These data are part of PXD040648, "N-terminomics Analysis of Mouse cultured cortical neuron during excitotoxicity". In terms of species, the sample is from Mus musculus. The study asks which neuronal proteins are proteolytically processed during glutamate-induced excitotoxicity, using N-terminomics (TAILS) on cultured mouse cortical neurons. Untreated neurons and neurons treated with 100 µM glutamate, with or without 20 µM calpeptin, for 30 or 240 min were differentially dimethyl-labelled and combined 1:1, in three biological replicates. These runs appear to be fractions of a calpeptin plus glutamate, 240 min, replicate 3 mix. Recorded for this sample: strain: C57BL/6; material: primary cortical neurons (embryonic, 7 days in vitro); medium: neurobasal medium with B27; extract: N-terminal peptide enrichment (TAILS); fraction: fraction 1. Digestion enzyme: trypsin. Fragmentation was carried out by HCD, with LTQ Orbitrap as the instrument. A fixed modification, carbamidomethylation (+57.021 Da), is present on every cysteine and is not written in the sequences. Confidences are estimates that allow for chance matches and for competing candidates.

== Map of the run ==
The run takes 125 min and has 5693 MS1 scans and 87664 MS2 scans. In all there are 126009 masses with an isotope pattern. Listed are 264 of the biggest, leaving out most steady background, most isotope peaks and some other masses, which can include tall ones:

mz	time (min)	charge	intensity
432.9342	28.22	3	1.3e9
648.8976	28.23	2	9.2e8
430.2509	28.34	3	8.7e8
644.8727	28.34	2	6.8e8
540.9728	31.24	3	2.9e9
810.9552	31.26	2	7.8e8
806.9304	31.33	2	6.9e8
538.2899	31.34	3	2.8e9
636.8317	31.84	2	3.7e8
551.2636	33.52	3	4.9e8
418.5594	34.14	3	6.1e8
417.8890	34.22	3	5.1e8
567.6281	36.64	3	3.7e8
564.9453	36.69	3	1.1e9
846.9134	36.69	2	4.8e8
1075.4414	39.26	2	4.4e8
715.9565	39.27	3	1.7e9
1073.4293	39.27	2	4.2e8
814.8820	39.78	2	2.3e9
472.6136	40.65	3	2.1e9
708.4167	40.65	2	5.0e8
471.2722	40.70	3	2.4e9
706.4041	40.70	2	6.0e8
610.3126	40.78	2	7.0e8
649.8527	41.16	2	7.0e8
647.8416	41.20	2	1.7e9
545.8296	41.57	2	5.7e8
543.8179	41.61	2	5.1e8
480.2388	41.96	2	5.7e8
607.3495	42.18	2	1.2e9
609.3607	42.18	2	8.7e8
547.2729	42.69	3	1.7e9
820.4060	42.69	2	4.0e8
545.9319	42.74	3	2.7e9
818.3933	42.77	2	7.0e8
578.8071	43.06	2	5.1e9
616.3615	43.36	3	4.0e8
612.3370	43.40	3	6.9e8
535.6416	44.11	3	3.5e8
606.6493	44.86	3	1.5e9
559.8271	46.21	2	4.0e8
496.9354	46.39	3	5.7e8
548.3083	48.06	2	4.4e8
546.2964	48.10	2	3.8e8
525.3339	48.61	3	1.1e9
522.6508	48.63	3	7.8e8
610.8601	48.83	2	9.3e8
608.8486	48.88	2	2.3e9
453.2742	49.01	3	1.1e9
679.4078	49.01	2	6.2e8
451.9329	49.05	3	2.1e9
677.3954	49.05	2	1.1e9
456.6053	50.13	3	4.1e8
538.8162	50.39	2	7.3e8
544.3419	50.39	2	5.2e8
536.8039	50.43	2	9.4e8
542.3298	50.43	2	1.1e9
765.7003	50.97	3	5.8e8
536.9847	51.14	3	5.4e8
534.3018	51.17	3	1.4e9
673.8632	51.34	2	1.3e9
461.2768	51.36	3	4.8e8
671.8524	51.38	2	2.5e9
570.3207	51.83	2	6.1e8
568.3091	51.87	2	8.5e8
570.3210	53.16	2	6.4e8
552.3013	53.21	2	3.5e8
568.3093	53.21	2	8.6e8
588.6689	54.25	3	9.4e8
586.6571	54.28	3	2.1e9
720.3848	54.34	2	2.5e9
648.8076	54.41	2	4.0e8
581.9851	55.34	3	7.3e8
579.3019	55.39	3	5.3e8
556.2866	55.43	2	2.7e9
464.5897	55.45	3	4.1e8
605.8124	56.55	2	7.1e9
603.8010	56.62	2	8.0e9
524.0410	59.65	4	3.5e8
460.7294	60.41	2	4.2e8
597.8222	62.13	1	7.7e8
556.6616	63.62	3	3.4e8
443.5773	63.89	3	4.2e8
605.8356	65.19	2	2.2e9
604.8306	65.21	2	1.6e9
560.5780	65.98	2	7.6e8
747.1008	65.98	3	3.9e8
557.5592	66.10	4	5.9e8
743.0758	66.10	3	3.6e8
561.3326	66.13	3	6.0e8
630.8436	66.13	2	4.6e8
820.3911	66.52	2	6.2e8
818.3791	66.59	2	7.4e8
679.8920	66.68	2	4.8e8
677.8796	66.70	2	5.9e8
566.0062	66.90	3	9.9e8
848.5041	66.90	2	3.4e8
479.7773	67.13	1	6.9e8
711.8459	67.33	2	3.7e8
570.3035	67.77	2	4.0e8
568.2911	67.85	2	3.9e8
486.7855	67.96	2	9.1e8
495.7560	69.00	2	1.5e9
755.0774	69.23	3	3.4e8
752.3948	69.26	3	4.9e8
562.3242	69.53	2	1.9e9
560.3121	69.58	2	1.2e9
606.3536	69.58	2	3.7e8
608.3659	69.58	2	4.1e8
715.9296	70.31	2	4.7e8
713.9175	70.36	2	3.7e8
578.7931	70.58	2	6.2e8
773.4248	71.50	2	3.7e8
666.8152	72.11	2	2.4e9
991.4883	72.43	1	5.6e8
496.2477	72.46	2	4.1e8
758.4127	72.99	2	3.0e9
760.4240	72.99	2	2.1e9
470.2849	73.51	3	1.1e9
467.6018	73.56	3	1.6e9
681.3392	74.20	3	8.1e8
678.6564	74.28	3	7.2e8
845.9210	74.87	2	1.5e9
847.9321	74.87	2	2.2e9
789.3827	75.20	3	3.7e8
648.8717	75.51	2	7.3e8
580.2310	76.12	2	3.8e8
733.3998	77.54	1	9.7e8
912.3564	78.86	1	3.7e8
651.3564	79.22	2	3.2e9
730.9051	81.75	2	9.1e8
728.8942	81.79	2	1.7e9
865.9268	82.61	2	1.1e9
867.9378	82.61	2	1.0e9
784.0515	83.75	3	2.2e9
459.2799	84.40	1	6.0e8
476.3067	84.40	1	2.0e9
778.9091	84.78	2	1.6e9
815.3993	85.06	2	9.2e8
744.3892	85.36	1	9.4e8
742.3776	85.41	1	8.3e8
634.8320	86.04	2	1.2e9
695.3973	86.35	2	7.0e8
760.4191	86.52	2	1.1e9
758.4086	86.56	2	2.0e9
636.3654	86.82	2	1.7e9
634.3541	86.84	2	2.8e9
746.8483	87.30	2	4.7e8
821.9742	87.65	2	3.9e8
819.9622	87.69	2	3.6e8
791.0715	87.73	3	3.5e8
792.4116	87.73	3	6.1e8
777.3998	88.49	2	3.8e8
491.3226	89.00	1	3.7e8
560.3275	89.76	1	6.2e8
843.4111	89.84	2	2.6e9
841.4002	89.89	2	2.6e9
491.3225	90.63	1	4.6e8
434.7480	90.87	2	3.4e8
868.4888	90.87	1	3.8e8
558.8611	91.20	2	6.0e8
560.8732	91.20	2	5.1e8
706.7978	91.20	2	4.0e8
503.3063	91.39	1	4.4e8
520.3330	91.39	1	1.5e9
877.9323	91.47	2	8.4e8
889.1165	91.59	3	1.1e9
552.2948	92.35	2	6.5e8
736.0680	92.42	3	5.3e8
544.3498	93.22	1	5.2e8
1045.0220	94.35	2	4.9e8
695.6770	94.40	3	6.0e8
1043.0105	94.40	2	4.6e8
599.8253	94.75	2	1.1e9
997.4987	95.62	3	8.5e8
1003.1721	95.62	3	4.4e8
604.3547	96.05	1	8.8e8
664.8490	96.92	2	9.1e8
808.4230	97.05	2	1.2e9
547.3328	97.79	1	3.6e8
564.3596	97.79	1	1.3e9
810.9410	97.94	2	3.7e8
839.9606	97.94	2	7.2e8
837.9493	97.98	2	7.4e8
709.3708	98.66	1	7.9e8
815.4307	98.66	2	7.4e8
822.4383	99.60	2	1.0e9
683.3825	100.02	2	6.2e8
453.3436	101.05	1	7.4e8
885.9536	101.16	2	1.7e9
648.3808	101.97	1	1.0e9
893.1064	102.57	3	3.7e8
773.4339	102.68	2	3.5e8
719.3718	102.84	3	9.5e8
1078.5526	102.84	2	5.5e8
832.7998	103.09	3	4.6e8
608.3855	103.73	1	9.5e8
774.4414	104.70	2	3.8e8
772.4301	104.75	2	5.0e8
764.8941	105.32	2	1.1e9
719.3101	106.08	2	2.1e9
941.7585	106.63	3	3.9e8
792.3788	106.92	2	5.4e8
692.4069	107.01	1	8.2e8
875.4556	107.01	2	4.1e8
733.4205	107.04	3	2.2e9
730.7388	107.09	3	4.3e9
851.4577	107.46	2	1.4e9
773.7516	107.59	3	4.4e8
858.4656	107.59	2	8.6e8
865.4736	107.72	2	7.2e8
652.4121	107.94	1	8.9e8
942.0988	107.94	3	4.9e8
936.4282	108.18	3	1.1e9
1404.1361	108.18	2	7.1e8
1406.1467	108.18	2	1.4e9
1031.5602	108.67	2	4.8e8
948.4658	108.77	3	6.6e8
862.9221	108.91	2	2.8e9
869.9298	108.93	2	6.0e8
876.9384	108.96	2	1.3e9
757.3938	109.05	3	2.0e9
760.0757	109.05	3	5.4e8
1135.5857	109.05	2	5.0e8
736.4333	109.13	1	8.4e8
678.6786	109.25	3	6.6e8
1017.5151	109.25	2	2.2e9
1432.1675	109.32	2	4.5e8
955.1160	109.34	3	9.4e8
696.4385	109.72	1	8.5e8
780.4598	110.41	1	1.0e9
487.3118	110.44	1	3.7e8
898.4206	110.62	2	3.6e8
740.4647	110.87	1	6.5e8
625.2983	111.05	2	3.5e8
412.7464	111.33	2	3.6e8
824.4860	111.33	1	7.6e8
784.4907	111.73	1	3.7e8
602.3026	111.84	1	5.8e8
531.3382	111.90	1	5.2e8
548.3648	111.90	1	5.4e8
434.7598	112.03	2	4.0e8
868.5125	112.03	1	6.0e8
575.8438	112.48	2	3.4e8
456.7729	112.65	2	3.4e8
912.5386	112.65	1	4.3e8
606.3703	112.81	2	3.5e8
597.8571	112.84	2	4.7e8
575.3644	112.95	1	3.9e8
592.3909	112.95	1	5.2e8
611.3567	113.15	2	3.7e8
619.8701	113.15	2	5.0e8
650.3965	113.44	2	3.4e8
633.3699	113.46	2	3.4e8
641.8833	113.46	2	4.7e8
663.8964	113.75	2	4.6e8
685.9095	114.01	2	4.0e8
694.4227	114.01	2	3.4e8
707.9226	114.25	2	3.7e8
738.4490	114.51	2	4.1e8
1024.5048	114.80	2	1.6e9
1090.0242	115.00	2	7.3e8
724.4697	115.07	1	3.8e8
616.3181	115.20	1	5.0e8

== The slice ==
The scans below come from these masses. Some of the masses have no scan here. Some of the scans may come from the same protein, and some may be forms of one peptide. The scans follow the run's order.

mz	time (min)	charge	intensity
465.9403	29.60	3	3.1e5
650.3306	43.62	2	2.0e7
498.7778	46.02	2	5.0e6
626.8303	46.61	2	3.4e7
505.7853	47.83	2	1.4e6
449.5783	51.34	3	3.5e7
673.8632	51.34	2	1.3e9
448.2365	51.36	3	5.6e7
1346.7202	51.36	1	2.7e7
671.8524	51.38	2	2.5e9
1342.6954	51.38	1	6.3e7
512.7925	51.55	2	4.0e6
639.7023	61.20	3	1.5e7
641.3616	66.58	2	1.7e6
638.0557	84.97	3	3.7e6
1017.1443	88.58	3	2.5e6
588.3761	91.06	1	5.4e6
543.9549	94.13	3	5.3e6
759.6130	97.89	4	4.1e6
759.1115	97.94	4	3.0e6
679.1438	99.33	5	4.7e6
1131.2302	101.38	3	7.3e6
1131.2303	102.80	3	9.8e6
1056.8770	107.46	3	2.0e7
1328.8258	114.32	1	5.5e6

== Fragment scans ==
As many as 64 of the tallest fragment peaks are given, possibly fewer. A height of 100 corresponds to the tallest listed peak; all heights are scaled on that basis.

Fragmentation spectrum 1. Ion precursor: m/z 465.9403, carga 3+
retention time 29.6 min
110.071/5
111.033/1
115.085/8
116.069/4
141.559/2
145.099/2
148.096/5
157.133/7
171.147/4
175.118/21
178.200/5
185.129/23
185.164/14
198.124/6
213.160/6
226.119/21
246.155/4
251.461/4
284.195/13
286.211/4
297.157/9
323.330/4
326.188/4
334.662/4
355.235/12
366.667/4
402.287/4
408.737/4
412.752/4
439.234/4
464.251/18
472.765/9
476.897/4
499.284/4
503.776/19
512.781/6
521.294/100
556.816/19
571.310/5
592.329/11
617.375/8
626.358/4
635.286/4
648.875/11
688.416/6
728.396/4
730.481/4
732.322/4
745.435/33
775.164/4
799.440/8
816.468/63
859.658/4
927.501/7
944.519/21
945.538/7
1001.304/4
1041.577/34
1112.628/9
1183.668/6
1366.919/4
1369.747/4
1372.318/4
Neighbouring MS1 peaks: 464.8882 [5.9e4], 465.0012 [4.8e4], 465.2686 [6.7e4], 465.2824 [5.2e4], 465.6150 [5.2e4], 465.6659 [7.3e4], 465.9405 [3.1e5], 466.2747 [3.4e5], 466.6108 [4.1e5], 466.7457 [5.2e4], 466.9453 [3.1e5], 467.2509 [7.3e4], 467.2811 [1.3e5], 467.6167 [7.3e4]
Ions assigned: {"175.118": "y1+ +R", "246.155": "y2+ +A", "402.287": "y3+ +K(me2)", "617.375": "y5+ +NT", "688.416": "y6+ +A", "745.435": "y7+ +G", "816.468": "y8+ +A", "408.737": "y8++", "944.519": "y9+ +Q", "472.765": "y9++", "1041.577": "y10+ +P", "521.294": "y10++", "1112.628": "y11+ +A", "556.816": "y11++", "1183.668": "y12+ +A", "592.329": "y12++", "648.875": "y13++ +I", "213.160": "b2+ +(me2)-AI", "284.195": "b3+ +A", "355.235": "b4+ +A", "728.396": "y7-NH3+", "799.440": "y8-NH3+", "927.501": "y9-NH3+", "464.251": "y9-NH3++", "512.781": "y10-NH3++", "185.164": "a2+", "157.133": "IA-CO internal", "185.129": "IA internal", "198.124": "PQ-CO internal", "226.119": "PQ internal", "297.157": "APQ internal"}
Shortlist: {"(me2)-AIAAPQAGANTK(me2)AR": 0.90}
From: Zinc finger C2HC domain-containing protein 1A (Zc2hc1a, Q8BJH1)

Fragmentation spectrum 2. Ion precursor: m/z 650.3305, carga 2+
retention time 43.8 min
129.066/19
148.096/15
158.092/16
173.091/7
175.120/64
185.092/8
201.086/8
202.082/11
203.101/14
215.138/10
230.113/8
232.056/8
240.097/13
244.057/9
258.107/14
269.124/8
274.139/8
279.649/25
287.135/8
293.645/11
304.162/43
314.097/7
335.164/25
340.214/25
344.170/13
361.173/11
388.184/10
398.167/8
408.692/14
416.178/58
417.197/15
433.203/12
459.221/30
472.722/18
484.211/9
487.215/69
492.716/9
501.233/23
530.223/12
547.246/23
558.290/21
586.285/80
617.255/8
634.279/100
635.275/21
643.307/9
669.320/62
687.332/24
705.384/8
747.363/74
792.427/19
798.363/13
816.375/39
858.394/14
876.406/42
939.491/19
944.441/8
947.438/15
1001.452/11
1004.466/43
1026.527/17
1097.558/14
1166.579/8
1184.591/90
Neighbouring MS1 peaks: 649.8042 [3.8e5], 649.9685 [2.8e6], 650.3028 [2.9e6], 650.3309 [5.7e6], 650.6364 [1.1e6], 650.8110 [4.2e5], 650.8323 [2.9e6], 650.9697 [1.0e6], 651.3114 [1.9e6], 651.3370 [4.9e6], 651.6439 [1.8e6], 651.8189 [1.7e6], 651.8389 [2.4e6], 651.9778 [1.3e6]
Ions assigned: {"175.120": "y1+ +R", "705.384": "y7+", "792.427": "y8+ +S", "939.491": "y9+ +F", "1026.527": "y10+ +S", "1097.558": "y11+ +A", "1184.591": "y12+ +S", "203.101": "b2+ +(me2)-SS", "274.139": "b3+ +A", "361.173": "b4+ +S", "158.092": "y1-NH3+", "1166.579": "y12-H2O+", "185.092": "b2-H2O+"}
Shortlist: {"(me2)-SSASFSTTAVSAR": 0.90}
From: Syntaxin-binding protein 1 (Stxbp1, O08599)

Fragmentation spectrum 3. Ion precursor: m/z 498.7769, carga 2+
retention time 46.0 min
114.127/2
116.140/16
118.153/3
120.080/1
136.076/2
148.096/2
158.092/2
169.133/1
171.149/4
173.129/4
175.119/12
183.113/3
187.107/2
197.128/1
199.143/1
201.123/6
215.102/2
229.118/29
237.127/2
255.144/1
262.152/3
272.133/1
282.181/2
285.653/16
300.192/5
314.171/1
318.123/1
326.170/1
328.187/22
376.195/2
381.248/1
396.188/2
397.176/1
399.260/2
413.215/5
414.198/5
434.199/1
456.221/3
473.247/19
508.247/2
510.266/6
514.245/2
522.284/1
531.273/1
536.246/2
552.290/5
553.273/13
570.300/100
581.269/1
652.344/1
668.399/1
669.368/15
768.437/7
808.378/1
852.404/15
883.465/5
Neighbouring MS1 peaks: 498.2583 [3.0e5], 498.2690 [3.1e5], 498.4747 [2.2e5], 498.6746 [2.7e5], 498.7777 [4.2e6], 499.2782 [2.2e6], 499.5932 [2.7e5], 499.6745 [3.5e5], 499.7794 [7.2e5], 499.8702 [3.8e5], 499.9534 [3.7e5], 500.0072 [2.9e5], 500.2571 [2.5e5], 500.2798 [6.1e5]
Ions assigned: {"175.119": "y1+ +R", "376.195": "y3+ +SN", "473.247": "y4+ +P", "237.127": "y4++", "570.300": "y5+ +P", "285.653": "y5++", "669.368": "y6+ +V", "768.437": "y7+ +V", "883.465": "y8+ +D", "229.118": "b2+ +LD", "328.187": "b3+ +V", "158.092": "y1-NH3+", "272.133": "y2-NH3+", "456.221": "y4-NH3+", "552.290": "y5-H2O+", "553.273": "y5-NH3+", "652.344": "y6-NH3+", "201.123": "a2+", "300.192": "a3+", "169.133": "VP-CO internal", "171.149": "VV-CO internal", "187.107": "DV-CO internal", "197.128": "VP internal", "199.143": "VV internal", "215.102": "DV internal", "314.171": "DVV internal", "396.188": "PPSN internal"}
Shortlist: {"LDVVPPSNR": 0.99}
From: Coxsackievirus and adenovirus receptor homolog (Cxadr, P97792)

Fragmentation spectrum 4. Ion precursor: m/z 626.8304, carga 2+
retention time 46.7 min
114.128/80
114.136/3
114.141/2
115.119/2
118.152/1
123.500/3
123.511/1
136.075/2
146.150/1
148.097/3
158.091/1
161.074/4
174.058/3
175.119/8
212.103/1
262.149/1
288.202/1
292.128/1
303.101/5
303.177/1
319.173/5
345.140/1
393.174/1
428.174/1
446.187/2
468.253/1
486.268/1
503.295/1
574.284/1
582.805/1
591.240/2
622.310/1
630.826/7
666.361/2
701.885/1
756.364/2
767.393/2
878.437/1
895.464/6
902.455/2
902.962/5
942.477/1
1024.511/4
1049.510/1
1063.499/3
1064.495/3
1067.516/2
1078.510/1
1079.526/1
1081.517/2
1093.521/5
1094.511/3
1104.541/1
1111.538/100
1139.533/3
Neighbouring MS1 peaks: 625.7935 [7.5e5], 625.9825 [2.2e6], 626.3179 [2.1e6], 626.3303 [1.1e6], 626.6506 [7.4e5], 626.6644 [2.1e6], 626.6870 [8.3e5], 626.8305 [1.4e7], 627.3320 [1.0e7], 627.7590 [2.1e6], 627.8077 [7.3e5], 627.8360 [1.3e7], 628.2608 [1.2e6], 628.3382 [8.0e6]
Ions assigned: {"175.119": "y1+ +R", "262.149": "y2+ +S", "503.295": "y4+ +QL", "666.361": "y5+ +Y", "767.393": "y6+ +T", "895.464": "y7+ +Q", "1024.511": "y8+ +E", "1111.538": "y9+ +S", "878.437": "b7+", "158.091": "y1-NH3+", "486.268": "y4-NH3+", "1093.521": "y9-H2O+", "1094.511": "y9-NH3+", "468.253": "b4-H2O+", "114.128": "a1+", "292.128": "YQ internal", "345.140": "SEQ internal", "393.174": "QTY internal", "446.187": "SEQT internal", "136.075": "imm Y"}
Shortlist: {"(me2)-ISEQTYQLSR": 0.90}
From: Syntaxin-binding protein 1 (Stxbp1, O08599)

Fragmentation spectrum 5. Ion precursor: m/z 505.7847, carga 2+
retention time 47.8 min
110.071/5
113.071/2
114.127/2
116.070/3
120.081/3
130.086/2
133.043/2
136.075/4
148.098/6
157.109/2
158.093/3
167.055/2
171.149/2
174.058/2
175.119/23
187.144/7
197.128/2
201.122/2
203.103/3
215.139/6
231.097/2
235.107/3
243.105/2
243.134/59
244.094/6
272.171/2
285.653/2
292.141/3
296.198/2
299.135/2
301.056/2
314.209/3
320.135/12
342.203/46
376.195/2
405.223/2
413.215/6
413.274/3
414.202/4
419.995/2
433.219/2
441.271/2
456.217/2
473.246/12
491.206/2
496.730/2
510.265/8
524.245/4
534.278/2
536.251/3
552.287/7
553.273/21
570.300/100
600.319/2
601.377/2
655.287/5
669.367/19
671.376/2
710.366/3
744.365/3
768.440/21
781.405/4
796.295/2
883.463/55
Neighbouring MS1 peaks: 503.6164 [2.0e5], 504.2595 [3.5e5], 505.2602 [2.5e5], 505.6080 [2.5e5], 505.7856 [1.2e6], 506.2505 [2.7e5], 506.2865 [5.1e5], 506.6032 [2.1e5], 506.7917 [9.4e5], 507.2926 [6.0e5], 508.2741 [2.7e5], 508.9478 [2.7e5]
Ions assigned: nothing assigned
Shortlist: no reliable match

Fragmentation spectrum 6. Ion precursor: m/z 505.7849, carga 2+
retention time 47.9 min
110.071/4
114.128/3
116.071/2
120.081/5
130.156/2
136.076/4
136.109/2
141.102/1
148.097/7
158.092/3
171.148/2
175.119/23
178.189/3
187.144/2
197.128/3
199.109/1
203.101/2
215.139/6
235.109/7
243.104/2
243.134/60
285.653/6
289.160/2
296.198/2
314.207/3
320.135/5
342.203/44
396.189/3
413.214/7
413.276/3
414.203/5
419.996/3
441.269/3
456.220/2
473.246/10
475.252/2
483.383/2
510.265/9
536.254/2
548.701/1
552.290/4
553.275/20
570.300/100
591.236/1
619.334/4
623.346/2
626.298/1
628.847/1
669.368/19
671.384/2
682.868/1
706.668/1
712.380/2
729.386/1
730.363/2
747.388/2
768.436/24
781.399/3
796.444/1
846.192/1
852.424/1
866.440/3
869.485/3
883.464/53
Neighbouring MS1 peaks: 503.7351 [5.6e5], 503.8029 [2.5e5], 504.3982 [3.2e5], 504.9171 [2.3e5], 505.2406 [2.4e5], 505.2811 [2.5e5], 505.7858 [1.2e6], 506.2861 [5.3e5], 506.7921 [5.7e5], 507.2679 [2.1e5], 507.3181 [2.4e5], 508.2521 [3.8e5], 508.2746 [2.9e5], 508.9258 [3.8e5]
Ions assigned: nothing assigned
Shortlist: no reliable match

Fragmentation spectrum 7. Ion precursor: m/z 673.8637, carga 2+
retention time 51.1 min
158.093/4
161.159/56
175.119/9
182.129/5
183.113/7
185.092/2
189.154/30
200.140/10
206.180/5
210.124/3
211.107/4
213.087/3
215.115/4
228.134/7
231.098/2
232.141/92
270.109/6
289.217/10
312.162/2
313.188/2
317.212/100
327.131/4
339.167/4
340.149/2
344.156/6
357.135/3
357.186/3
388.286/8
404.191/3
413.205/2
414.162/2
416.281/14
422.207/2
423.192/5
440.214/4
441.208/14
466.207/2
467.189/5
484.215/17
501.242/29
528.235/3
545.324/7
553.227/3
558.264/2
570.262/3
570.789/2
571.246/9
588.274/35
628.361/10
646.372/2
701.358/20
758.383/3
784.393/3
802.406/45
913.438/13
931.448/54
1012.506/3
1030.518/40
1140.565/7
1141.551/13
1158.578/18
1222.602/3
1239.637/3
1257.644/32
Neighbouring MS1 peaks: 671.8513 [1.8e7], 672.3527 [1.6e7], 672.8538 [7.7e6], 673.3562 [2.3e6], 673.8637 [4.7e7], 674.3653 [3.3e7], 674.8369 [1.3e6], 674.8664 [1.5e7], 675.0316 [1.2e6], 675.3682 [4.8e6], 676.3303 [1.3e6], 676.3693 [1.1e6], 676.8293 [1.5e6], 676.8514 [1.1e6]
Ions assigned: {"175.119": "y1+ +R", "232.141": "y2+ +G", "404.191": "y4+ +GD", "501.242": "y5+ +P", "588.274": "y6+ +S", "701.358": "y7+ +I", "802.406": "y8+ +T", "931.448": "y9+ +E", "1030.518": "y10+ +V", "1158.578": "y11+ +Q", "1257.644": "y12+ +V", "189.154": "b2+ +(me2+4)-GV", "317.212": "b3+ +Q", "416.281": "b4+ +V", "545.324": "b5+ +E", "646.372": "b6+ +T", "158.093": "y1-NH3+", "215.115": "y2-NH3+", "484.215": "y5-NH3+", "570.262": "y6-H2O+", "571.246": "y6-NH3+", "784.393": "y8-H2O+", "913.438": "y9-H2O+", "1012.506": "y10-H2O+", "1140.565": "y11-H2O+", "1141.551": "y11-NH3+", "570.789": "y11-H2O++", "1239.637": "y12-H2O+", "628.361": "b6-H2O+", "161.159": "a2+", "289.217": "a3+", "388.286": "a4+", "185.092": "SP internal", "200.140": "VQ-CO internal", "213.087": "ET-H2O internal", "228.134": "VQ internal", "231.098": "ET internal", "270.109": "PGD internal", "327.131": "PGDG internal"}
Shortlist: {"(me2+4)-GVQVETISPGDGR": 0.90}
From: Peptidyl-prolyl cis-trans isomerase FKBP1A (Fkbp1a, P26883)

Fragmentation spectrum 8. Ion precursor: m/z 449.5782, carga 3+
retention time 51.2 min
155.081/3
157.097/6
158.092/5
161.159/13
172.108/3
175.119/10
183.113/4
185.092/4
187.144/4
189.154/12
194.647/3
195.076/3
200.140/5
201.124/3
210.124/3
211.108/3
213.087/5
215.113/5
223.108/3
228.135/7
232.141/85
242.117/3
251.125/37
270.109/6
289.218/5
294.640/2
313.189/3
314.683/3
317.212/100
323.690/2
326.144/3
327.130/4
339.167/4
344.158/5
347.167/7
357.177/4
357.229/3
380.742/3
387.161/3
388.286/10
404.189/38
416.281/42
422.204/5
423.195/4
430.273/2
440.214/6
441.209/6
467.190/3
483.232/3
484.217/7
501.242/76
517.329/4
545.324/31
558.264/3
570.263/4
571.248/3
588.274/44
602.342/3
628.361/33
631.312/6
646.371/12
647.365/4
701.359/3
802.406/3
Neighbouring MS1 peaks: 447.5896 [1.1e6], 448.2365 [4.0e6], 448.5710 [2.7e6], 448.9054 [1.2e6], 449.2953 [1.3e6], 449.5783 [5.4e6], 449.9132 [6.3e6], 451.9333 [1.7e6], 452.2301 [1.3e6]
The same neutral mass as scan 7, at another charge and at about the same time. Recurring here: that scan's b6+, y1+, y2+, y4+, y5+, y6+, y7+ and y8+.
Ions assigned: {"175.119": "y1+ +R", "232.141": "y2+ +G", "347.167": "y3+ +D", "404.189": "y4+ +G", "501.242": "y5+ +P", "251.125": "y5++", "588.274": "y6+ +S", "294.640": "y6++", "701.359": "y7+ +I", "802.406": "y8+ +T", "189.154": "b2+ +(me2+4)-GV", "317.212": "b3+ +Q", "416.281": "b4+ +V", "545.324": "b5+ +E", "646.371": "b6+ +T", "158.092": "y1-NH3+", "215.113": "y2-NH3+", "387.161": "y4-NH3+", "483.232": "y5-H2O+", "484.217": "y5-NH3+", "242.117": "y5-H2O++", "570.263": "y6-H2O+", "571.248": "y6-NH3+", "628.361": "b6-H2O+", "161.159": "a2+", "289.218": "a3+", "388.286": "a4+", "517.329": "a5+", "155.081": "PG internal", "157.097": "SP-CO internal", "183.113": "IS-H2O internal", "185.092": "SP internal", "200.140": "VQ-CO internal", "201.124": "IS internal", "228.135": "VQ internal", "270.109": "PGD internal", "327.130": "PGDG internal", "339.167": "QVE-H2O internal", "357.177": "QVE internal"}
Shortlist: {"(me2+4)-GVQVETISPGDGR": 0.90}
From: Peptidyl-prolyl cis-trans isomerase FKBP1A (Fkbp1a, P26883)

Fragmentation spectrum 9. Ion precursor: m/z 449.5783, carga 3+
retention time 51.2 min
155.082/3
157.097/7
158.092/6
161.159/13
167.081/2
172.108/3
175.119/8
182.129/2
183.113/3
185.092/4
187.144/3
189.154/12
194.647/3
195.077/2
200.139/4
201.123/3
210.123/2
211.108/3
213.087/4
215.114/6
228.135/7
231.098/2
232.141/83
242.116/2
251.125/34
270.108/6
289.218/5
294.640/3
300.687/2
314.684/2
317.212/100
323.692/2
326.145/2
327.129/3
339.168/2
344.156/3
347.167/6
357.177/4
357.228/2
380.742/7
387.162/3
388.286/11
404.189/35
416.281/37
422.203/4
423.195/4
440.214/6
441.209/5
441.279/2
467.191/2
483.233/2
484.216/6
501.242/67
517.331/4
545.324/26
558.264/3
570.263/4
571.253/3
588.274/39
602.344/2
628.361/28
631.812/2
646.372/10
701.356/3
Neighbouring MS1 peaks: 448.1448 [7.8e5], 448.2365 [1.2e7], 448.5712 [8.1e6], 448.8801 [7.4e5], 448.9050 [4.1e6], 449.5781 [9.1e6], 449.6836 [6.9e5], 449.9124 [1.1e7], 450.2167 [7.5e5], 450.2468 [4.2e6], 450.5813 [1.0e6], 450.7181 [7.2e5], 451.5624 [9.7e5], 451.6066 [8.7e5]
Same neutral mass as scan 7, at another charge and at about the same time. Shared peaks include that scan's b5+, b6+, y1+, y2+, y4+, y5+, y6+ and y7+.
Ions assigned: {"175.119": "y1+ +R", "232.141": "y2+ +G", "347.167": "y3+ +D", "404.189": "y4+ +G", "501.242": "y5+ +P", "251.125": "y5++", "588.274": "y6+ +S", "294.640": "y6++", "701.356": "y7+ +I", "189.154": "b2+ +(me2+4)-GV", "317.212": "b3+ +Q", "416.281": "b4+ +V", "545.324": "b5+ +E", "646.372": "b6+ +T", "158.092": "y1-NH3+", "215.114": "y2-NH3+", "387.162": "y4-NH3+", "483.233": "y5-H2O+", "484.216": "y5-NH3+", "242.116": "y5-H2O++", "570.263": "y6-H2O+", "571.253": "y6-NH3+", "628.361": "b6-H2O+", "161.159": "a2+", "289.218": "a3+", "388.286": "a4+", "517.331": "a5+", "155.082": "PG internal", "157.097": "SP-CO internal", "167.081": "SP-H2O internal", "183.113": "IS-H2O internal", "185.092": "SP internal", "200.139": "VQ-CO internal", "201.123": "IS internal", "213.087": "ET-H2O internal", "228.135": "VQ internal", "231.098": "ET internal", "270.108": "PGD internal", "327.129": "PGDG internal", "339.168": "QVE-H2O internal", "357.177": "QVE internal"}
Shortlist: {"(me2+4)-GVQVETISPGDGR": 0.90}
From: Peptidyl-prolyl cis-trans isomerase FKBP1A (Fkbp1a, P26883)

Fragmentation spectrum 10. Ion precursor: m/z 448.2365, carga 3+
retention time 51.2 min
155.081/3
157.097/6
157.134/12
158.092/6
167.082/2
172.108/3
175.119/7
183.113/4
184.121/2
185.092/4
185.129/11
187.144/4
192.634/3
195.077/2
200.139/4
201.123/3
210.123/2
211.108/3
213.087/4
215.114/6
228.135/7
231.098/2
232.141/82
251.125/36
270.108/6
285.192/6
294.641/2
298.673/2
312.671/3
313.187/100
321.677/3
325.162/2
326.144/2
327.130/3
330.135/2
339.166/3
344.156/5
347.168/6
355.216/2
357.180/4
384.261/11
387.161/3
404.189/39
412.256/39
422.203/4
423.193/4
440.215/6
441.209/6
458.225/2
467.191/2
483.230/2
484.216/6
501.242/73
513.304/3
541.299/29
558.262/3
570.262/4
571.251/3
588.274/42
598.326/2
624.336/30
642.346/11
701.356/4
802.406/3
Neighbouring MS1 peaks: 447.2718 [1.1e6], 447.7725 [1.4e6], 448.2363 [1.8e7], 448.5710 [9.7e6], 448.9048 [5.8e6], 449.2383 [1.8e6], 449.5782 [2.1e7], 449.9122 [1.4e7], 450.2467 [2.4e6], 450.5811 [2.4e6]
Relative to scan 8, this peptide measures about 4.03 Da lighter. Recurring here: that scan's y3+, y4+, y5+, y5++, y6+, y6++, y7+ and y8+. Moved by the same mass: that scan's b2+ to 185.129, b3+ to 313.187, b4+ to 412.256, b5+ to 541.299, b6+ to 642.346.
Ions assigned: {"175.119": "y1+ +R", "232.141": "y2+ +G", "347.168": "y3+ +D", "404.189": "y4+ +G", "501.242": "y5+ +P", "251.125": "y5++", "588.274": "y6+ +S", "294.641": "y6++", "701.356": "y7+ +I", "802.406": "y8+ +T", "185.129": "b2+ +(me2)-GV", "313.187": "b3+ +Q", "412.256": "b4+ +V", "541.299": "b5+ +E", "642.346": "b6+ +T", "158.092": "y1-NH3+", "215.114": "y2-NH3+", "387.161": "y4-NH3+", "483.230": "y5-H2O+", "484.216": "y5-NH3+", "570.262": "y6-H2O+", "571.251": "y6-NH3+", "624.336": "b6-H2O+", "157.134": "a2+", "285.192": "a3+", "384.261": "a4+", "513.304": "a5+", "155.081": "PG internal", "157.097": "SP-CO internal", "167.082": "SP-H2O internal", "183.113": "IS-H2O internal", "185.092": "SP internal", "200.139": "VQ-CO internal", "201.123": "IS internal", "213.087": "ET-H2O internal", "228.135": "VQ internal", "231.098": "ET internal", "270.108": "PGD internal", "327.130": "PGDG internal", "458.225": "QVET internal"}
Shortlist: {"(me2)-GVQVETISPGDGR": 0.90}
From: Peptidyl-prolyl cis-trans isomerase FKBP1A (Fkbp1a, P26883)

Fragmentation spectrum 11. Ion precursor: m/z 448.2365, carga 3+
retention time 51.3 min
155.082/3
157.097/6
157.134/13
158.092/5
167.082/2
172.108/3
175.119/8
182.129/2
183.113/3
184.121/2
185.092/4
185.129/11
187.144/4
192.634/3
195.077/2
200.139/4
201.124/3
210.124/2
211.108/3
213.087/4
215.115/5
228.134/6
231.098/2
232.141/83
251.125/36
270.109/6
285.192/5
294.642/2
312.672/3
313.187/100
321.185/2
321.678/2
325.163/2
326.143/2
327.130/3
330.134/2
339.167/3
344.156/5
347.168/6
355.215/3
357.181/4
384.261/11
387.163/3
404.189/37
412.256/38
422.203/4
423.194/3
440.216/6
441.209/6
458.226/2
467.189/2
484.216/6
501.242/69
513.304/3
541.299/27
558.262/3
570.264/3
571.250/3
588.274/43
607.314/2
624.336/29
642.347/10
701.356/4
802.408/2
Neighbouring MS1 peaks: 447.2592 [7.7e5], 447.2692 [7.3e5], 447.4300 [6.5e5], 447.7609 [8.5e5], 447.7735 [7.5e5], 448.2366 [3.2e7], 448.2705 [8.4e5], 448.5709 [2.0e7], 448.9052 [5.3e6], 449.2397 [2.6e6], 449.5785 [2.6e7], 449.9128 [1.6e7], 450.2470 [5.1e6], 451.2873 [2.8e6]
The same precursor as scan 10 and at about the same time. Recurring here: that scan's y3+, y4+, y5+, y5++, y6+, y6++, y7+ and y8+.
Ions assigned: {"175.119": "y1+ +R", "232.141": "y2+ +G", "347.168": "y3+ +D", "404.189": "y4+ +G", "501.242": "y5+ +P", "251.125": "y5++", "588.274": "y6+ +S", "294.642": "y6++", "701.356": "y7+ +I", "802.408": "y8+ +T", "185.129": "b2+ +(me2)-GV", "313.187": "b3+ +Q", "412.256": "b4+ +V", "541.299": "b5+ +E", "642.347": "b6+ +T", "158.092": "y1-NH3+", "215.115": "y2-NH3+", "387.163": "y4-NH3+", "484.216": "y5-NH3+", "570.264": "y6-H2O+", "571.250": "y6-NH3+", "624.336": "b6-H2O+", "157.134": "a2+", "285.192": "a3+", "384.261": "a4+", "513.304": "a5+", "155.082": "PG internal", "157.097": "SP-CO internal", "167.082": "SP-H2O internal", "183.113": "IS-H2O internal", "185.092": "SP internal", "200.139": "VQ-CO internal", "201.124": "IS internal", "213.087": "ET-H2O internal", "228.134": "VQ internal", "231.098": "ET internal", "270.109": "PGD internal", "327.130": "PGDG internal", "458.226": "QVET internal"}
Shortlist: {"(me2)-GVQVETISPGDGR": 0.90}
From: Peptidyl-prolyl cis-trans isomerase FKBP1A (Fkbp1a, P26883)

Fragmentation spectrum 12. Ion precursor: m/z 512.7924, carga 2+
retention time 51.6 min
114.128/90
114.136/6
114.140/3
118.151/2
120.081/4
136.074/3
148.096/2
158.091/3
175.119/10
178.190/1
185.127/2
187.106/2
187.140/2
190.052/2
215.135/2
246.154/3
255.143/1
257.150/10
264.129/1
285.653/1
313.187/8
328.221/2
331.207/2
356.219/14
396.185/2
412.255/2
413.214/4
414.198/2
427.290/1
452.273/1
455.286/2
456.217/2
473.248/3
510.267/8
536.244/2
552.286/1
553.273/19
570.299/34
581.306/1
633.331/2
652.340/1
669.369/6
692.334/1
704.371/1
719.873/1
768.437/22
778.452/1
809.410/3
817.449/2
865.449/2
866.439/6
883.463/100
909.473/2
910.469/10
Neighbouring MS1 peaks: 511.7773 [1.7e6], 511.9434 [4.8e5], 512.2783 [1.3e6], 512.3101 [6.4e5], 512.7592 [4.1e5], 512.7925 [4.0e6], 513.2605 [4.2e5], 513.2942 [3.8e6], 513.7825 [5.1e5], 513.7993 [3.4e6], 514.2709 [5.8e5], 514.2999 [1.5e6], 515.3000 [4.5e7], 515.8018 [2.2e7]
Relative to scan 3, the neutral mass is about 28.03 Da heavier. Recurring here: scan 3's y1+, y4+, y5+, y5++, y6+, y7+ and y8+. Shifted by that mass: scan 3's b2+ to 257.150, b3+ to 356.219.
Ions assigned: {"175.119": "y1+ +R", "473.248": "y4+ +PSN", "570.299": "y5+ +P", "285.653": "y5++", "669.369": "y6+ +V", "768.437": "y7+ +V", "883.463": "y8+ +D", "257.150": "b2+ +(me2)-LD", "356.219": "b3+ +V", "455.286": "b4+ +V", "158.091": "y1-NH3+", "456.217": "y4-NH3+", "552.286": "y5-H2O+", "553.273": "y5-NH3+", "652.340": "y6-NH3+", "865.449": "y8-H2O+", "866.439": "y8-NH3+", "114.128": "a1+", "328.221": "a3+", "427.290": "a4+", "396.185": "PPSN internal"}
Shortlist: {"(me2)-LDVVPPSNR": 0.90}
From: Coxsackievirus and adenovirus receptor homolog (Cxadr, P97792)

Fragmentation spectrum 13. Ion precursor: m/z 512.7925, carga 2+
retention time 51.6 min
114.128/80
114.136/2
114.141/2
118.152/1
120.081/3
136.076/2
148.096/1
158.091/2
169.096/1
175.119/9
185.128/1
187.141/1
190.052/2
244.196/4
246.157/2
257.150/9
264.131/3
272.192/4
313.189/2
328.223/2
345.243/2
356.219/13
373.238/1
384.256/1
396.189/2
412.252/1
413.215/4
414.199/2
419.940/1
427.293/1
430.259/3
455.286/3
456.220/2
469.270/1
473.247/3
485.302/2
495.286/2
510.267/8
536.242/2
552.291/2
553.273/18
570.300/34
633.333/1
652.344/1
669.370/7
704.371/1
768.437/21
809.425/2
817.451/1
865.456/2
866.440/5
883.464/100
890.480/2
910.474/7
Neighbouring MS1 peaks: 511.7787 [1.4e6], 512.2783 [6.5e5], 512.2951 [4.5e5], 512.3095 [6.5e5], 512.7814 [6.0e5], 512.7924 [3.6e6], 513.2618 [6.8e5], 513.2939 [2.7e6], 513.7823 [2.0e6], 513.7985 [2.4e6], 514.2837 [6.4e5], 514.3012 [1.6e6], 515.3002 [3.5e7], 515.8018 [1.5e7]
The same precursor as scan 12 and at about the same time. Recurring here: scan 12's b3+, b4+, y1+, y4+, y5+, y6+, y7+ and y8+.
Ions assigned: {"175.119": "y1+ +R", "473.247": "y4+ +PSN", "570.300": "y5+ +P", "669.370": "y6+ +V", "768.437": "y7+ +V", "883.464": "y8+ +D", "257.150": "b2+ +(me2)-LD", "356.219": "b3+ +V", "455.286": "b4+ +V", "158.091": "y1-NH3+", "456.220": "y4-NH3+", "552.291": "y5-H2O+", "553.273": "y5-NH3+", "652.344": "y6-NH3+", "865.456": "y8-H2O+", "866.440": "y8-NH3+", "114.128": "a1+", "328.223": "a3+", "427.293": "a4+", "396.189": "PPSN internal"}
Shortlist: {"(me2)-LDVVPPSNR": 0.90}
From: Coxsackievirus and adenovirus receptor homolog (Cxadr, P97792)

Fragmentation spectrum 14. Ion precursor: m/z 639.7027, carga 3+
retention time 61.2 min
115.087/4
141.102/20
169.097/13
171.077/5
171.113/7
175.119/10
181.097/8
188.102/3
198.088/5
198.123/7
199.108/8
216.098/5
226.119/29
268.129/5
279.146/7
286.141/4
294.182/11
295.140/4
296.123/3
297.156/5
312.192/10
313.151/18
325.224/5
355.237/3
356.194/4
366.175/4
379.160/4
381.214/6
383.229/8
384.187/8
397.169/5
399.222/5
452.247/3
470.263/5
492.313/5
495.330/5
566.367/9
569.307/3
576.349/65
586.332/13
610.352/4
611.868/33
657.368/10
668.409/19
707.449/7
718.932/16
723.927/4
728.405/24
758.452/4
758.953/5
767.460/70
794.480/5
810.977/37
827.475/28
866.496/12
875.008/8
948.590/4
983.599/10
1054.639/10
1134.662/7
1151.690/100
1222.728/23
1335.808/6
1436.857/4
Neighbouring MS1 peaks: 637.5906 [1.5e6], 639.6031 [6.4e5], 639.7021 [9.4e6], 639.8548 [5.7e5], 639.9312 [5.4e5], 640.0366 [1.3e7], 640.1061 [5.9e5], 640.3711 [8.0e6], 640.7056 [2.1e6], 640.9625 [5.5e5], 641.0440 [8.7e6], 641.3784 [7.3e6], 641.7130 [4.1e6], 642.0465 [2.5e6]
Ions assigned: {"175.119": "y1+ +R", "586.332": "y5+", "657.368": "y6+ +A", "728.405": "y7+ +A", "827.475": "y8+ +V", "983.599": "y9+ +K(me2)", "1054.639": "y10+ +A", "1151.690": "y11+ +P", "576.349": "y11++", "1222.728": "y12+ +A", "611.868": "y12++", "1335.808": "y13+ +L", "668.409": "y13++", "1436.857": "y14+ +T", "718.932": "y14++", "767.460": "y15++ +P", "810.977": "y16++ +S", "875.008": "y17++ +Q", "169.097": "b2+ +AP", "297.156": "b3+ +Q", "384.187": "b4+ +S", "569.307": "y5-NH3+", "356.194": "y7-NH3++", "1134.662": "y11-NH3+", "758.452": "y15-H2O++", "758.953": "y15-NH3++", "866.496": "y17-NH3++", "279.146": "b3-H2O+", "366.175": "b4-H2O+", "141.102": "a2+", "171.113": "VA internal", "181.097": "PT-H2O internal", "188.102": "QS-CO internal", "198.088": "QS-H2O internal", "198.123": "PQ-CO internal", "199.108": "PT internal", "216.098": "QS internal", "226.119": "PQ internal", "268.129": "SPT-H2O internal", "286.141": "SPT internal", "294.182": "PTL-H2O internal", "295.140": "PQS-H2O internal", "312.192": "PTL internal", "313.151": "PQS internal", "325.224": "PAK(me2) internal", "383.229": "PTLA internal", "399.222": "SPTL internal", "495.330": "PAK(me2)VA internal", "566.367": "PAK(me2)VAA internal"}
Shortlist: {"APQSPTLAPAK(me2)VAAPNLSR": 0.90}
From: Coxsackievirus and adenovirus receptor homolog (Cxadr, P97792)

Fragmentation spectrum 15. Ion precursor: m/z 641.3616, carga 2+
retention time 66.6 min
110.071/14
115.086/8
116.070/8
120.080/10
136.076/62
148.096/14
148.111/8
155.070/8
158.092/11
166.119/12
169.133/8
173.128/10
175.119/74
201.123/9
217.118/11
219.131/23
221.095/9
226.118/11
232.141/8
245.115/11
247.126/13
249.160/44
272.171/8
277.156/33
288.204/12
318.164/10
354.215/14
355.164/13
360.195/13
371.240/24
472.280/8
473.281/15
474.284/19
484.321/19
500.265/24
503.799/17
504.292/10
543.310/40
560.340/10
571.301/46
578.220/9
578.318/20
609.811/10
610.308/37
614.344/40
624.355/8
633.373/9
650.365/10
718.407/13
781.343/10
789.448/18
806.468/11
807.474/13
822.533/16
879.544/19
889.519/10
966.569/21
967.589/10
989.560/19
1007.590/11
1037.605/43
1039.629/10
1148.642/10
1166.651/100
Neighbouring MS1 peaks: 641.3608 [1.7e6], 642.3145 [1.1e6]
Ions assigned: {"175.119": "y1+ +R", "371.240": "y3+ +PV", "484.321": "y4+ +L", "822.533": "y7+ +PQL", "879.544": "y8+ +G", "966.569": "y9+ +S", "1037.605": "y10+ +A", "1166.651": "y11+ +E", "116.070": "b1+ +(me2)-S", "245.115": "b2+ +E", "158.092": "y1-NH3+", "354.215": "y3-NH3+", "1148.642": "y11-H2O+", "217.118": "a2+"}
Shortlist: {"(me2)-SEASGPQLLPVR": 0.90}
From: NAD kinase 2, mitochondrial (Nadk2, Q8C5H8)

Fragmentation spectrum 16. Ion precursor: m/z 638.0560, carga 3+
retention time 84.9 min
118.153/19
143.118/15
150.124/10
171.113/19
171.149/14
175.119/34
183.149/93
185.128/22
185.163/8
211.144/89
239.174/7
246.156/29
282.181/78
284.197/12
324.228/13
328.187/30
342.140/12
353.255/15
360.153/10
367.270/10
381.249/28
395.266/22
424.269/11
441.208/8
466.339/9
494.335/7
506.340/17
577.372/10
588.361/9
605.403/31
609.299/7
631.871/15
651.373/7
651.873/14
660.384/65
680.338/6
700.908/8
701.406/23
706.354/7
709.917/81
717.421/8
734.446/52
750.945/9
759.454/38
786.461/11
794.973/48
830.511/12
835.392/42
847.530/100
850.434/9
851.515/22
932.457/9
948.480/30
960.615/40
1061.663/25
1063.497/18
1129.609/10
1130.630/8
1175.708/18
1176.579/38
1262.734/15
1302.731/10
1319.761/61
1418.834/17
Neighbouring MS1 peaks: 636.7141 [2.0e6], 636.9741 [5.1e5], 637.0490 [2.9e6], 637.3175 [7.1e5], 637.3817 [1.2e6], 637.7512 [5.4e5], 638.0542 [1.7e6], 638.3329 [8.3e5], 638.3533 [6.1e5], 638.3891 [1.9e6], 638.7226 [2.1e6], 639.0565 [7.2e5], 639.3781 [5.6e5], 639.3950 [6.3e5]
Ions assigned: nothing assigned
Shortlist: none found

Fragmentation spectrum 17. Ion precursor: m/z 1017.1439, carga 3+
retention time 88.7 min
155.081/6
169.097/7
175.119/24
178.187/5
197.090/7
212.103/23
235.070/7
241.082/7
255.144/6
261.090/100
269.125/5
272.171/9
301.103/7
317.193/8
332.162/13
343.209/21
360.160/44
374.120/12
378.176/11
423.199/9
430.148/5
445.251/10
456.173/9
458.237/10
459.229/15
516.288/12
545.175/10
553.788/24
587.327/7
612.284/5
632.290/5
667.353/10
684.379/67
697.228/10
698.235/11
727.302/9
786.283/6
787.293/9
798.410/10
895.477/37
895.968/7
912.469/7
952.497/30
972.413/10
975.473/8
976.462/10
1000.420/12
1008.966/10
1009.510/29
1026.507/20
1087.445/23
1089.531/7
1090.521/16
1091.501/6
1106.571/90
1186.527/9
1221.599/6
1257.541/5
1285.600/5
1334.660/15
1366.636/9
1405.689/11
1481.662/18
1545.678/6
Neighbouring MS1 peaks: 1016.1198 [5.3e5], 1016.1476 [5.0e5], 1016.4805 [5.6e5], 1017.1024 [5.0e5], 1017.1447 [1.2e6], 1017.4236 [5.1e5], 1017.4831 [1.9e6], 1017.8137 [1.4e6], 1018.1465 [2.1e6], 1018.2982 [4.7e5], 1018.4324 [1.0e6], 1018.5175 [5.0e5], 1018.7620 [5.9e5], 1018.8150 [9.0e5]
Ions assigned: {"175.119": "y1+ +R", "317.193": "y3+ +AA", "445.251": "y4+ +Q", "516.288": "y5+ +A", "587.327": "y6+ +A", "684.379": "y7+ +P", "895.477": "y9+ +PN", "952.497": "y10+ +G", "1009.510": "y11+ +G", "1106.571": "y12+ +P", "553.788": "y12++", "1334.660": "y15+ +GGN", "1405.689": "y16+ +A", "261.090": "b2+ +(ac)-AM(ox)", "360.160": "b3+ +V", "459.229": "b4+ +V", "975.473": "b8+", "1545.678": "b13+", "667.353": "y7-NH3+", "1089.531": "y12-NH3+", "197.090": "b2-CH4SO+", "1026.507": "b9-CH4SO+", "1366.636": "b12-CH4SO+", "1481.662": "b13-CH4SO+", "332.162": "a3+", "155.081": "PG internal", "169.097": "PA internal", "212.103": "NP internal", "269.125": "GNP internal", "423.199": "PGGPN internal", "456.173": "DPQD internal"}
Shortlist: {"(ac)-AM(ox)VVSSWRDPQDDVAGGNPGGPNPAAQAAR": 0.99}
From: COUP transcription factor 1 (Nr2f1, Q60632)

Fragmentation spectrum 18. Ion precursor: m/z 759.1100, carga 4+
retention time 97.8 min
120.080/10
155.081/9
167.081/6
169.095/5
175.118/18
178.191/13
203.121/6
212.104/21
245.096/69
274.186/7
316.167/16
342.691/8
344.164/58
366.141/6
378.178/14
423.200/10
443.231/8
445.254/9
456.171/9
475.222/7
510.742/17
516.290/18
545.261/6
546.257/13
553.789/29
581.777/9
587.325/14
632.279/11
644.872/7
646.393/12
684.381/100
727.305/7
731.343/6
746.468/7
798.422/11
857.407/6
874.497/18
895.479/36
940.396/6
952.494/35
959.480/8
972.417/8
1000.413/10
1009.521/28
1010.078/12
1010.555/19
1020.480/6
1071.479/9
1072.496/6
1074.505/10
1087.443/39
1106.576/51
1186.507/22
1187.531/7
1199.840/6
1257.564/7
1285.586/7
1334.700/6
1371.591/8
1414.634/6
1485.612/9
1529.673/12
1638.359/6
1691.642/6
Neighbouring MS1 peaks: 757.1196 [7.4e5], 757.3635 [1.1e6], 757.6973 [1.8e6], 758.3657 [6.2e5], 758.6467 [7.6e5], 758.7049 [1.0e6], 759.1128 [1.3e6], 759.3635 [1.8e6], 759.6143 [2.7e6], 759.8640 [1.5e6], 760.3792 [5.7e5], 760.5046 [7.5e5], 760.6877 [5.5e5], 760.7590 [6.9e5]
Relative to scan 17, this peptide measures about 16.00 Da lighter. Recurring here: that scan's y5+, y6+, y7+, y9+, y10+, y11+, y12+ and y12++. Moved by the same mass: scan 17's b2+ to 245.096, b3+ to 344.164, b4+ to 443.231, b8+ to 959.480, b13+ to 1529.673.
Ions assigned: {"175.118": "y1+ +R", "445.254": "y4+ +QAA", "516.290": "y5+ +A", "587.325": "y6+ +A", "684.381": "y7+ +P", "342.691": "y7++", "798.422": "y8+ +N", "895.479": "y9+ +P", "952.494": "y10+ +G", "1009.521": "y11+ +G", "1106.576": "y12+ +P", "553.789": "y12++", "245.096": "b2+ +(ac)-AM", "344.164": "b3+ +V", "443.231": "b4+ +V", "959.480": "b8+", "1074.505": "b9+ +D", "1414.634": "b12+ +PQD", "1529.673": "b13+ +D", "316.167": "a3+", "155.081": "PG internal", "169.095": "PA internal", "212.104": "NP internal", "423.200": "PGGPN internal", "456.171": "DPQD internal"}
Shortlist: {"(ac)-AMVVSSWRDPQDDVAGGNPGGPNPAAQAAR": 0.99}
From: COUP transcription factor 1 (Nr2f1, Q60632)

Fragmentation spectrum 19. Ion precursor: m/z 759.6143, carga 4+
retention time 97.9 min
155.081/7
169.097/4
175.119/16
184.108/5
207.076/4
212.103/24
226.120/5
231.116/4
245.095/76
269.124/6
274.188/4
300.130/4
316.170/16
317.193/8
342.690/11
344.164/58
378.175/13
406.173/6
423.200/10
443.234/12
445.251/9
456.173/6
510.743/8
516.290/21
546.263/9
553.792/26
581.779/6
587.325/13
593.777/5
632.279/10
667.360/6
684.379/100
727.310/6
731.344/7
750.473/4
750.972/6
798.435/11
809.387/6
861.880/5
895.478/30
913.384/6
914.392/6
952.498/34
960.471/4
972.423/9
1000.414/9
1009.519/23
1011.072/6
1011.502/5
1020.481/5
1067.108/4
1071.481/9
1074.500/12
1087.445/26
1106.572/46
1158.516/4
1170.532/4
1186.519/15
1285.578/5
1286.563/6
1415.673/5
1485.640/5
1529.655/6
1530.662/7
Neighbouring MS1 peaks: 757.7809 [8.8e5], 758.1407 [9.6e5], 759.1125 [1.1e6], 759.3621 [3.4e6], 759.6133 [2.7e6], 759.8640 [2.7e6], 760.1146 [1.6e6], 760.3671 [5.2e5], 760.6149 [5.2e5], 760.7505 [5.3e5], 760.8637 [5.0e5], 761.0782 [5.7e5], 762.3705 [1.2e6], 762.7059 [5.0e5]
Ions assigned: {"175.119": "y1+ +R", "317.193": "y3+ +AA", "516.290": "y5+ +AQ", "587.325": "y6+ +A", "684.379": "y7+ +P", "342.690": "y7++", "798.435": "y8+ +N", "895.478": "y9+ +P", "952.498": "y10+ +G", "1009.519": "y11+ +G", "1106.572": "y12+ +P", "553.792": "y12++", "445.251": "b4+", "667.360": "y7-NH3+", "155.081": "PG internal", "169.097": "PA internal", "184.108": "NP-CO internal", "212.103": "NP internal", "226.120": "PQ internal", "269.124": "GNP internal", "300.130": "AGGN internal", "423.200": "PGGPN internal", "456.173": "DPQD internal"}
Shortlist: {"(me2)-AM(ox)VVSSWRDPQDDVAGGNPGGPNPAAQAAR": 0.35, "anything else": 0.65}
From: COUP transcription factor 1 (Nr2f1, Q60632), if the peptide is right

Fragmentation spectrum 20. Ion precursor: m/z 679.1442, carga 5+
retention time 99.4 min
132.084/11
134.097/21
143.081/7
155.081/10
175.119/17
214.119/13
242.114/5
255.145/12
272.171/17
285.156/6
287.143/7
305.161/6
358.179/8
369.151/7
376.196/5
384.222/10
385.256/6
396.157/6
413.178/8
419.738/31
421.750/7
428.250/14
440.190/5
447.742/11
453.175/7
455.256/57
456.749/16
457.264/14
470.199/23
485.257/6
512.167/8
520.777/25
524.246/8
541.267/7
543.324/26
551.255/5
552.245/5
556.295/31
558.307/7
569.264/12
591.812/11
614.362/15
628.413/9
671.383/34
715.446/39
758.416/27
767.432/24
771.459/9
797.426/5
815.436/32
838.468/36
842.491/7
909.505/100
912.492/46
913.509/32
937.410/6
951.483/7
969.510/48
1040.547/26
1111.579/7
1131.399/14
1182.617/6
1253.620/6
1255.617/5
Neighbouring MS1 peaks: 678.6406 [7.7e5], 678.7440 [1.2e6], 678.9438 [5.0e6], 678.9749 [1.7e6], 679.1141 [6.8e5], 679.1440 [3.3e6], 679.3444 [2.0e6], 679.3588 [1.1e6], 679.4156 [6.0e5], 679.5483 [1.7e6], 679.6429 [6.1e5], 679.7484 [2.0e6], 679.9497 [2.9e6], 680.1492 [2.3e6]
Ions assigned: {"175.119": "y1+ +R", "272.171": "y2+ +P", "385.256": "y3+ +L", "543.324": "y5+ +GT", "614.362": "y6+ +A", "671.383": "y7+ +G", "758.416": "y8+ +S", "815.436": "y9+ +G", "912.492": "y10+ +P", "456.749": "y10++", "969.510": "y11+ +G", "485.257": "y11++", "1040.547": "y12+ +A", "520.777": "y12++", "255.145": "y2-NH3+", "797.426": "y9-H2O+", "447.742": "y10-H2O++", "214.119": "AAA internal", "242.114": "PGS internal", "285.156": "AAAA internal", "413.178": "PGSGN internal", "470.199": "PGSGNG internal"}
Shortlist: {"(me2)-AASK(me2)PIEAAM(ox)AAAAAPGSGNGVGGGGGTAGPGSGAGTLPR": 0.40, "anything else": 0.60}
From: Mitochondrial import receptor subunit TOM70 (Tomm70, Q9CZW5), if the peptide is right

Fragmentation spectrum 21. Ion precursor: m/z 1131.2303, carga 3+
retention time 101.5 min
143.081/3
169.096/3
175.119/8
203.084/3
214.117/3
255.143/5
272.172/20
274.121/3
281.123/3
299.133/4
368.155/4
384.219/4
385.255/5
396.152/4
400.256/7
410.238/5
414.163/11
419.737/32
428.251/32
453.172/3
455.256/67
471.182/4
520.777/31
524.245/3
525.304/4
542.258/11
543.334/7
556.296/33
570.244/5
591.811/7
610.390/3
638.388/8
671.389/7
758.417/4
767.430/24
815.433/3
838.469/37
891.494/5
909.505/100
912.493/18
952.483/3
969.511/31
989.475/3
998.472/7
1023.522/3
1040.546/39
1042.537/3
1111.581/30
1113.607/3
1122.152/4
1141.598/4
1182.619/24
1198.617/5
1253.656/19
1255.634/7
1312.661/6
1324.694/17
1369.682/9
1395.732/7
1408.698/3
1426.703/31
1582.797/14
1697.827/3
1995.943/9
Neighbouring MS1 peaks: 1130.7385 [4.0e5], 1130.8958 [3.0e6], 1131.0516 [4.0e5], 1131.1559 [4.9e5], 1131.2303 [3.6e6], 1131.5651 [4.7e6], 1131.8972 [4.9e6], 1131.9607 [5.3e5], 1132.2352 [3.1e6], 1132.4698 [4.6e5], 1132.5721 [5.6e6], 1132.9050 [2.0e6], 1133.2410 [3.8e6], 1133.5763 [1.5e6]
Ions assigned: {"175.119": "y1+ +R", "272.172": "y2+ +P", "385.255": "y3+ +L", "671.389": "y7+", "758.417": "y8+ +S", "815.433": "y9+ +G", "912.493": "y10+ +P", "969.511": "y11+ +G", "1040.546": "y12+ +A", "520.777": "y12++", "1141.598": "y13+ +T", "1198.617": "y14+ +G", "1255.634": "y15+ +G", "1312.661": "y16+ +G", "1369.682": "y17+ +G", "1426.703": "y18+ +G", "1582.797": "y20+ +GV", "1113.607": "b11+", "255.143": "y2-NH3+", "952.483": "y11-NH3+", "1023.522": "y12-NH3+", "1408.698": "y18-H2O+", "989.475": "y25-NH3++", "214.117": "AAA internal", "299.133": "PGSG internal"}
Shortlist: {"(me2)-AASK(me2)PIEAAM(ox)AAAAAPGSGNGVGGGGGTAGPGSGAGTLPR": 0.40, "anything else": 0.60}
From: Mitochondrial import receptor subunit TOM70 (Tomm70, Q9CZW5), if the peptide is right

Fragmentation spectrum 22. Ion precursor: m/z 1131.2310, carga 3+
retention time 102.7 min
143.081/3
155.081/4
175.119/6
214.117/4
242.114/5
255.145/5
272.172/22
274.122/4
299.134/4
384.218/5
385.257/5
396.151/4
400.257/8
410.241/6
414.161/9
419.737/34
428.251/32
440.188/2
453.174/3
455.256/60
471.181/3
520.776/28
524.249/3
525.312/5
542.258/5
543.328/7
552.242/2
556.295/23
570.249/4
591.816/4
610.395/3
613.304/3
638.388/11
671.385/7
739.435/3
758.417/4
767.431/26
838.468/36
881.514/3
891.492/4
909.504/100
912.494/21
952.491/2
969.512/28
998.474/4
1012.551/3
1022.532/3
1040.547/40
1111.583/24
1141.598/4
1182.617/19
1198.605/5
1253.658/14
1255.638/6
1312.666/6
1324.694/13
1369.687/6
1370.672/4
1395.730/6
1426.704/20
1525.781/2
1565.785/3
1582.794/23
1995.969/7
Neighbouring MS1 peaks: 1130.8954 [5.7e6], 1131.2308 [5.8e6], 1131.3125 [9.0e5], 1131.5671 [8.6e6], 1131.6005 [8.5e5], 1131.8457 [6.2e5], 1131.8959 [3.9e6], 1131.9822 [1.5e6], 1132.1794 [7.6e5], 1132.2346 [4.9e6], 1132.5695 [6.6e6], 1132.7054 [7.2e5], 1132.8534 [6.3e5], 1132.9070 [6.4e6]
Ions assigned: {"175.119": "y1+ +R", "272.172": "y2+ +P", "385.257": "y3+ +L", "543.328": "y5+ +GT", "671.385": "y7+ +GA", "758.417": "y8+ +S", "912.494": "y10+ +PG", "969.512": "y11+ +G", "1040.547": "y12+ +A", "520.776": "y12++", "1141.598": "y13+ +T", "1198.605": "y14+ +G", "1255.638": "y15+ +G", "1312.666": "y16+ +G", "1369.687": "y17+ +G", "1426.704": "y18+ +G", "1525.781": "y19+ +V", "1582.794": "y20+ +G", "255.145": "y2-NH3+", "525.312": "y5-H2O+", "952.491": "y11-NH3+", "1022.532": "y12-H2O+", "1565.785": "y20-NH3+", "214.117": "AAA internal", "242.114": "PGS internal", "299.134": "PGSG internal"}
Shortlist: {"(me2)-AASK(me2)PIEAAM(ox)AAAAAPGSGNGVGGGGGTAGPGSGAGTLPR": 0.40, "anything else": 0.60}
From: Mitochondrial import receptor subunit TOM70 (Tomm70, Q9CZW5), if the peptide is right

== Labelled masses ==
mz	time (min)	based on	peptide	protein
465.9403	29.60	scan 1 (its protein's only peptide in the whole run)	(me2)-AIAAPQAGANTK(me2)AR	Zc2hc1a (rests on one peptide)
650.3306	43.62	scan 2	(me2)-SSASFSTTAVSAR	Stxbp1
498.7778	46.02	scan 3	LDVVPPSNR	Cxadr
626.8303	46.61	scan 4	(me2)-ISEQTYQLSR	Stxbp1
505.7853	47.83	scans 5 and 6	no label	-
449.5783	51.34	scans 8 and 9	(me2+4)-GVQVETISPGDGR	Fkbp1a
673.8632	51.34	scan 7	(me2+4)-GVQVETISPGDGR	Fkbp1a
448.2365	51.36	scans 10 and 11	(me2)-GVQVETISPGDGR	Fkbp1a
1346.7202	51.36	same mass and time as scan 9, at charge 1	(me2+4)-GVQVETISPGDGR	Fkbp1a
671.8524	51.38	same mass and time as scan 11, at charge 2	(me2)-GVQVETISPGDGR	Fkbp1a
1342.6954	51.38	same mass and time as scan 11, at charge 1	(me2)-GVQVETISPGDGR	Fkbp1a
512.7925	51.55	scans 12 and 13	(me2)-LDVVPPSNR	Cxadr
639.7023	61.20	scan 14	APQSPTLAPAK(me2)VAAPNLSR	Cxadr
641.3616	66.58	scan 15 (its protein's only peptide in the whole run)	(me2)-SEASGPQLLPVR	Nadk2 (rests on one peptide)
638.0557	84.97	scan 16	no label	-
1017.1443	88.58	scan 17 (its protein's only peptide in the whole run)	(ac)-AM(ox)VVSSWRDPQDDVAGGNPGGPNPAAQAAR	Nr2f1 (rests on one peptide)
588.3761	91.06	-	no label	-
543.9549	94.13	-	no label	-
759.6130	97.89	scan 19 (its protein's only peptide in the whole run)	(me2)-AM(ox)VVSSWRDPQDDVAGGNPGGPNPAAQAAR (only a guess)	Nr2f1, if the peptide is right (rests on one peptide)
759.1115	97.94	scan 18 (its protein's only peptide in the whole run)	(ac)-AMVVSSWRDPQDDVAGGNPGGPNPAAQAAR	Nr2f1 (rests on one peptide)
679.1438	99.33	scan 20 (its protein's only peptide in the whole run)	(me2)-AASK(me2)PIEAAM(ox)AAAAAPGSGNGVGGGGGTAGPGSGAGTLPR (only a guess)	Tomm70, if the peptide is right (rests on one peptide)
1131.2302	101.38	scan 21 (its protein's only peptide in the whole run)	(me2)-AASK(me2)PIEAAM(ox)AAAAAPGSGNGVGGGGGTAGPGSGAGTLPR (only a guess)	Tomm70, if the peptide is right (rests on one peptide)
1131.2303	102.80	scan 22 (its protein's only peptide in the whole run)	(me2)-AASK(me2)PIEAAM(ox)AAAAAPGSGNGVGGGGGTAGPGSGAGTLPR (only a guess)	Tomm70, if the peptide is right (rests on one peptide)
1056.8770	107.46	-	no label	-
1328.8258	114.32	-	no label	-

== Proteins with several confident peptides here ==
- Scans 2 and 4: 2 peptides of Syntaxin-binding protein 1 (Stxbp1, O08599). These scans cover residues 468-477 and 506-518 of its 594 residues.
- Scans 3, 12, 13 and 14: 2 peptides of Coxsackievirus and adenovirus receptor homolog (Cxadr, P97792). These scans cover residues 227-235 and 329-347 of its 365 residues.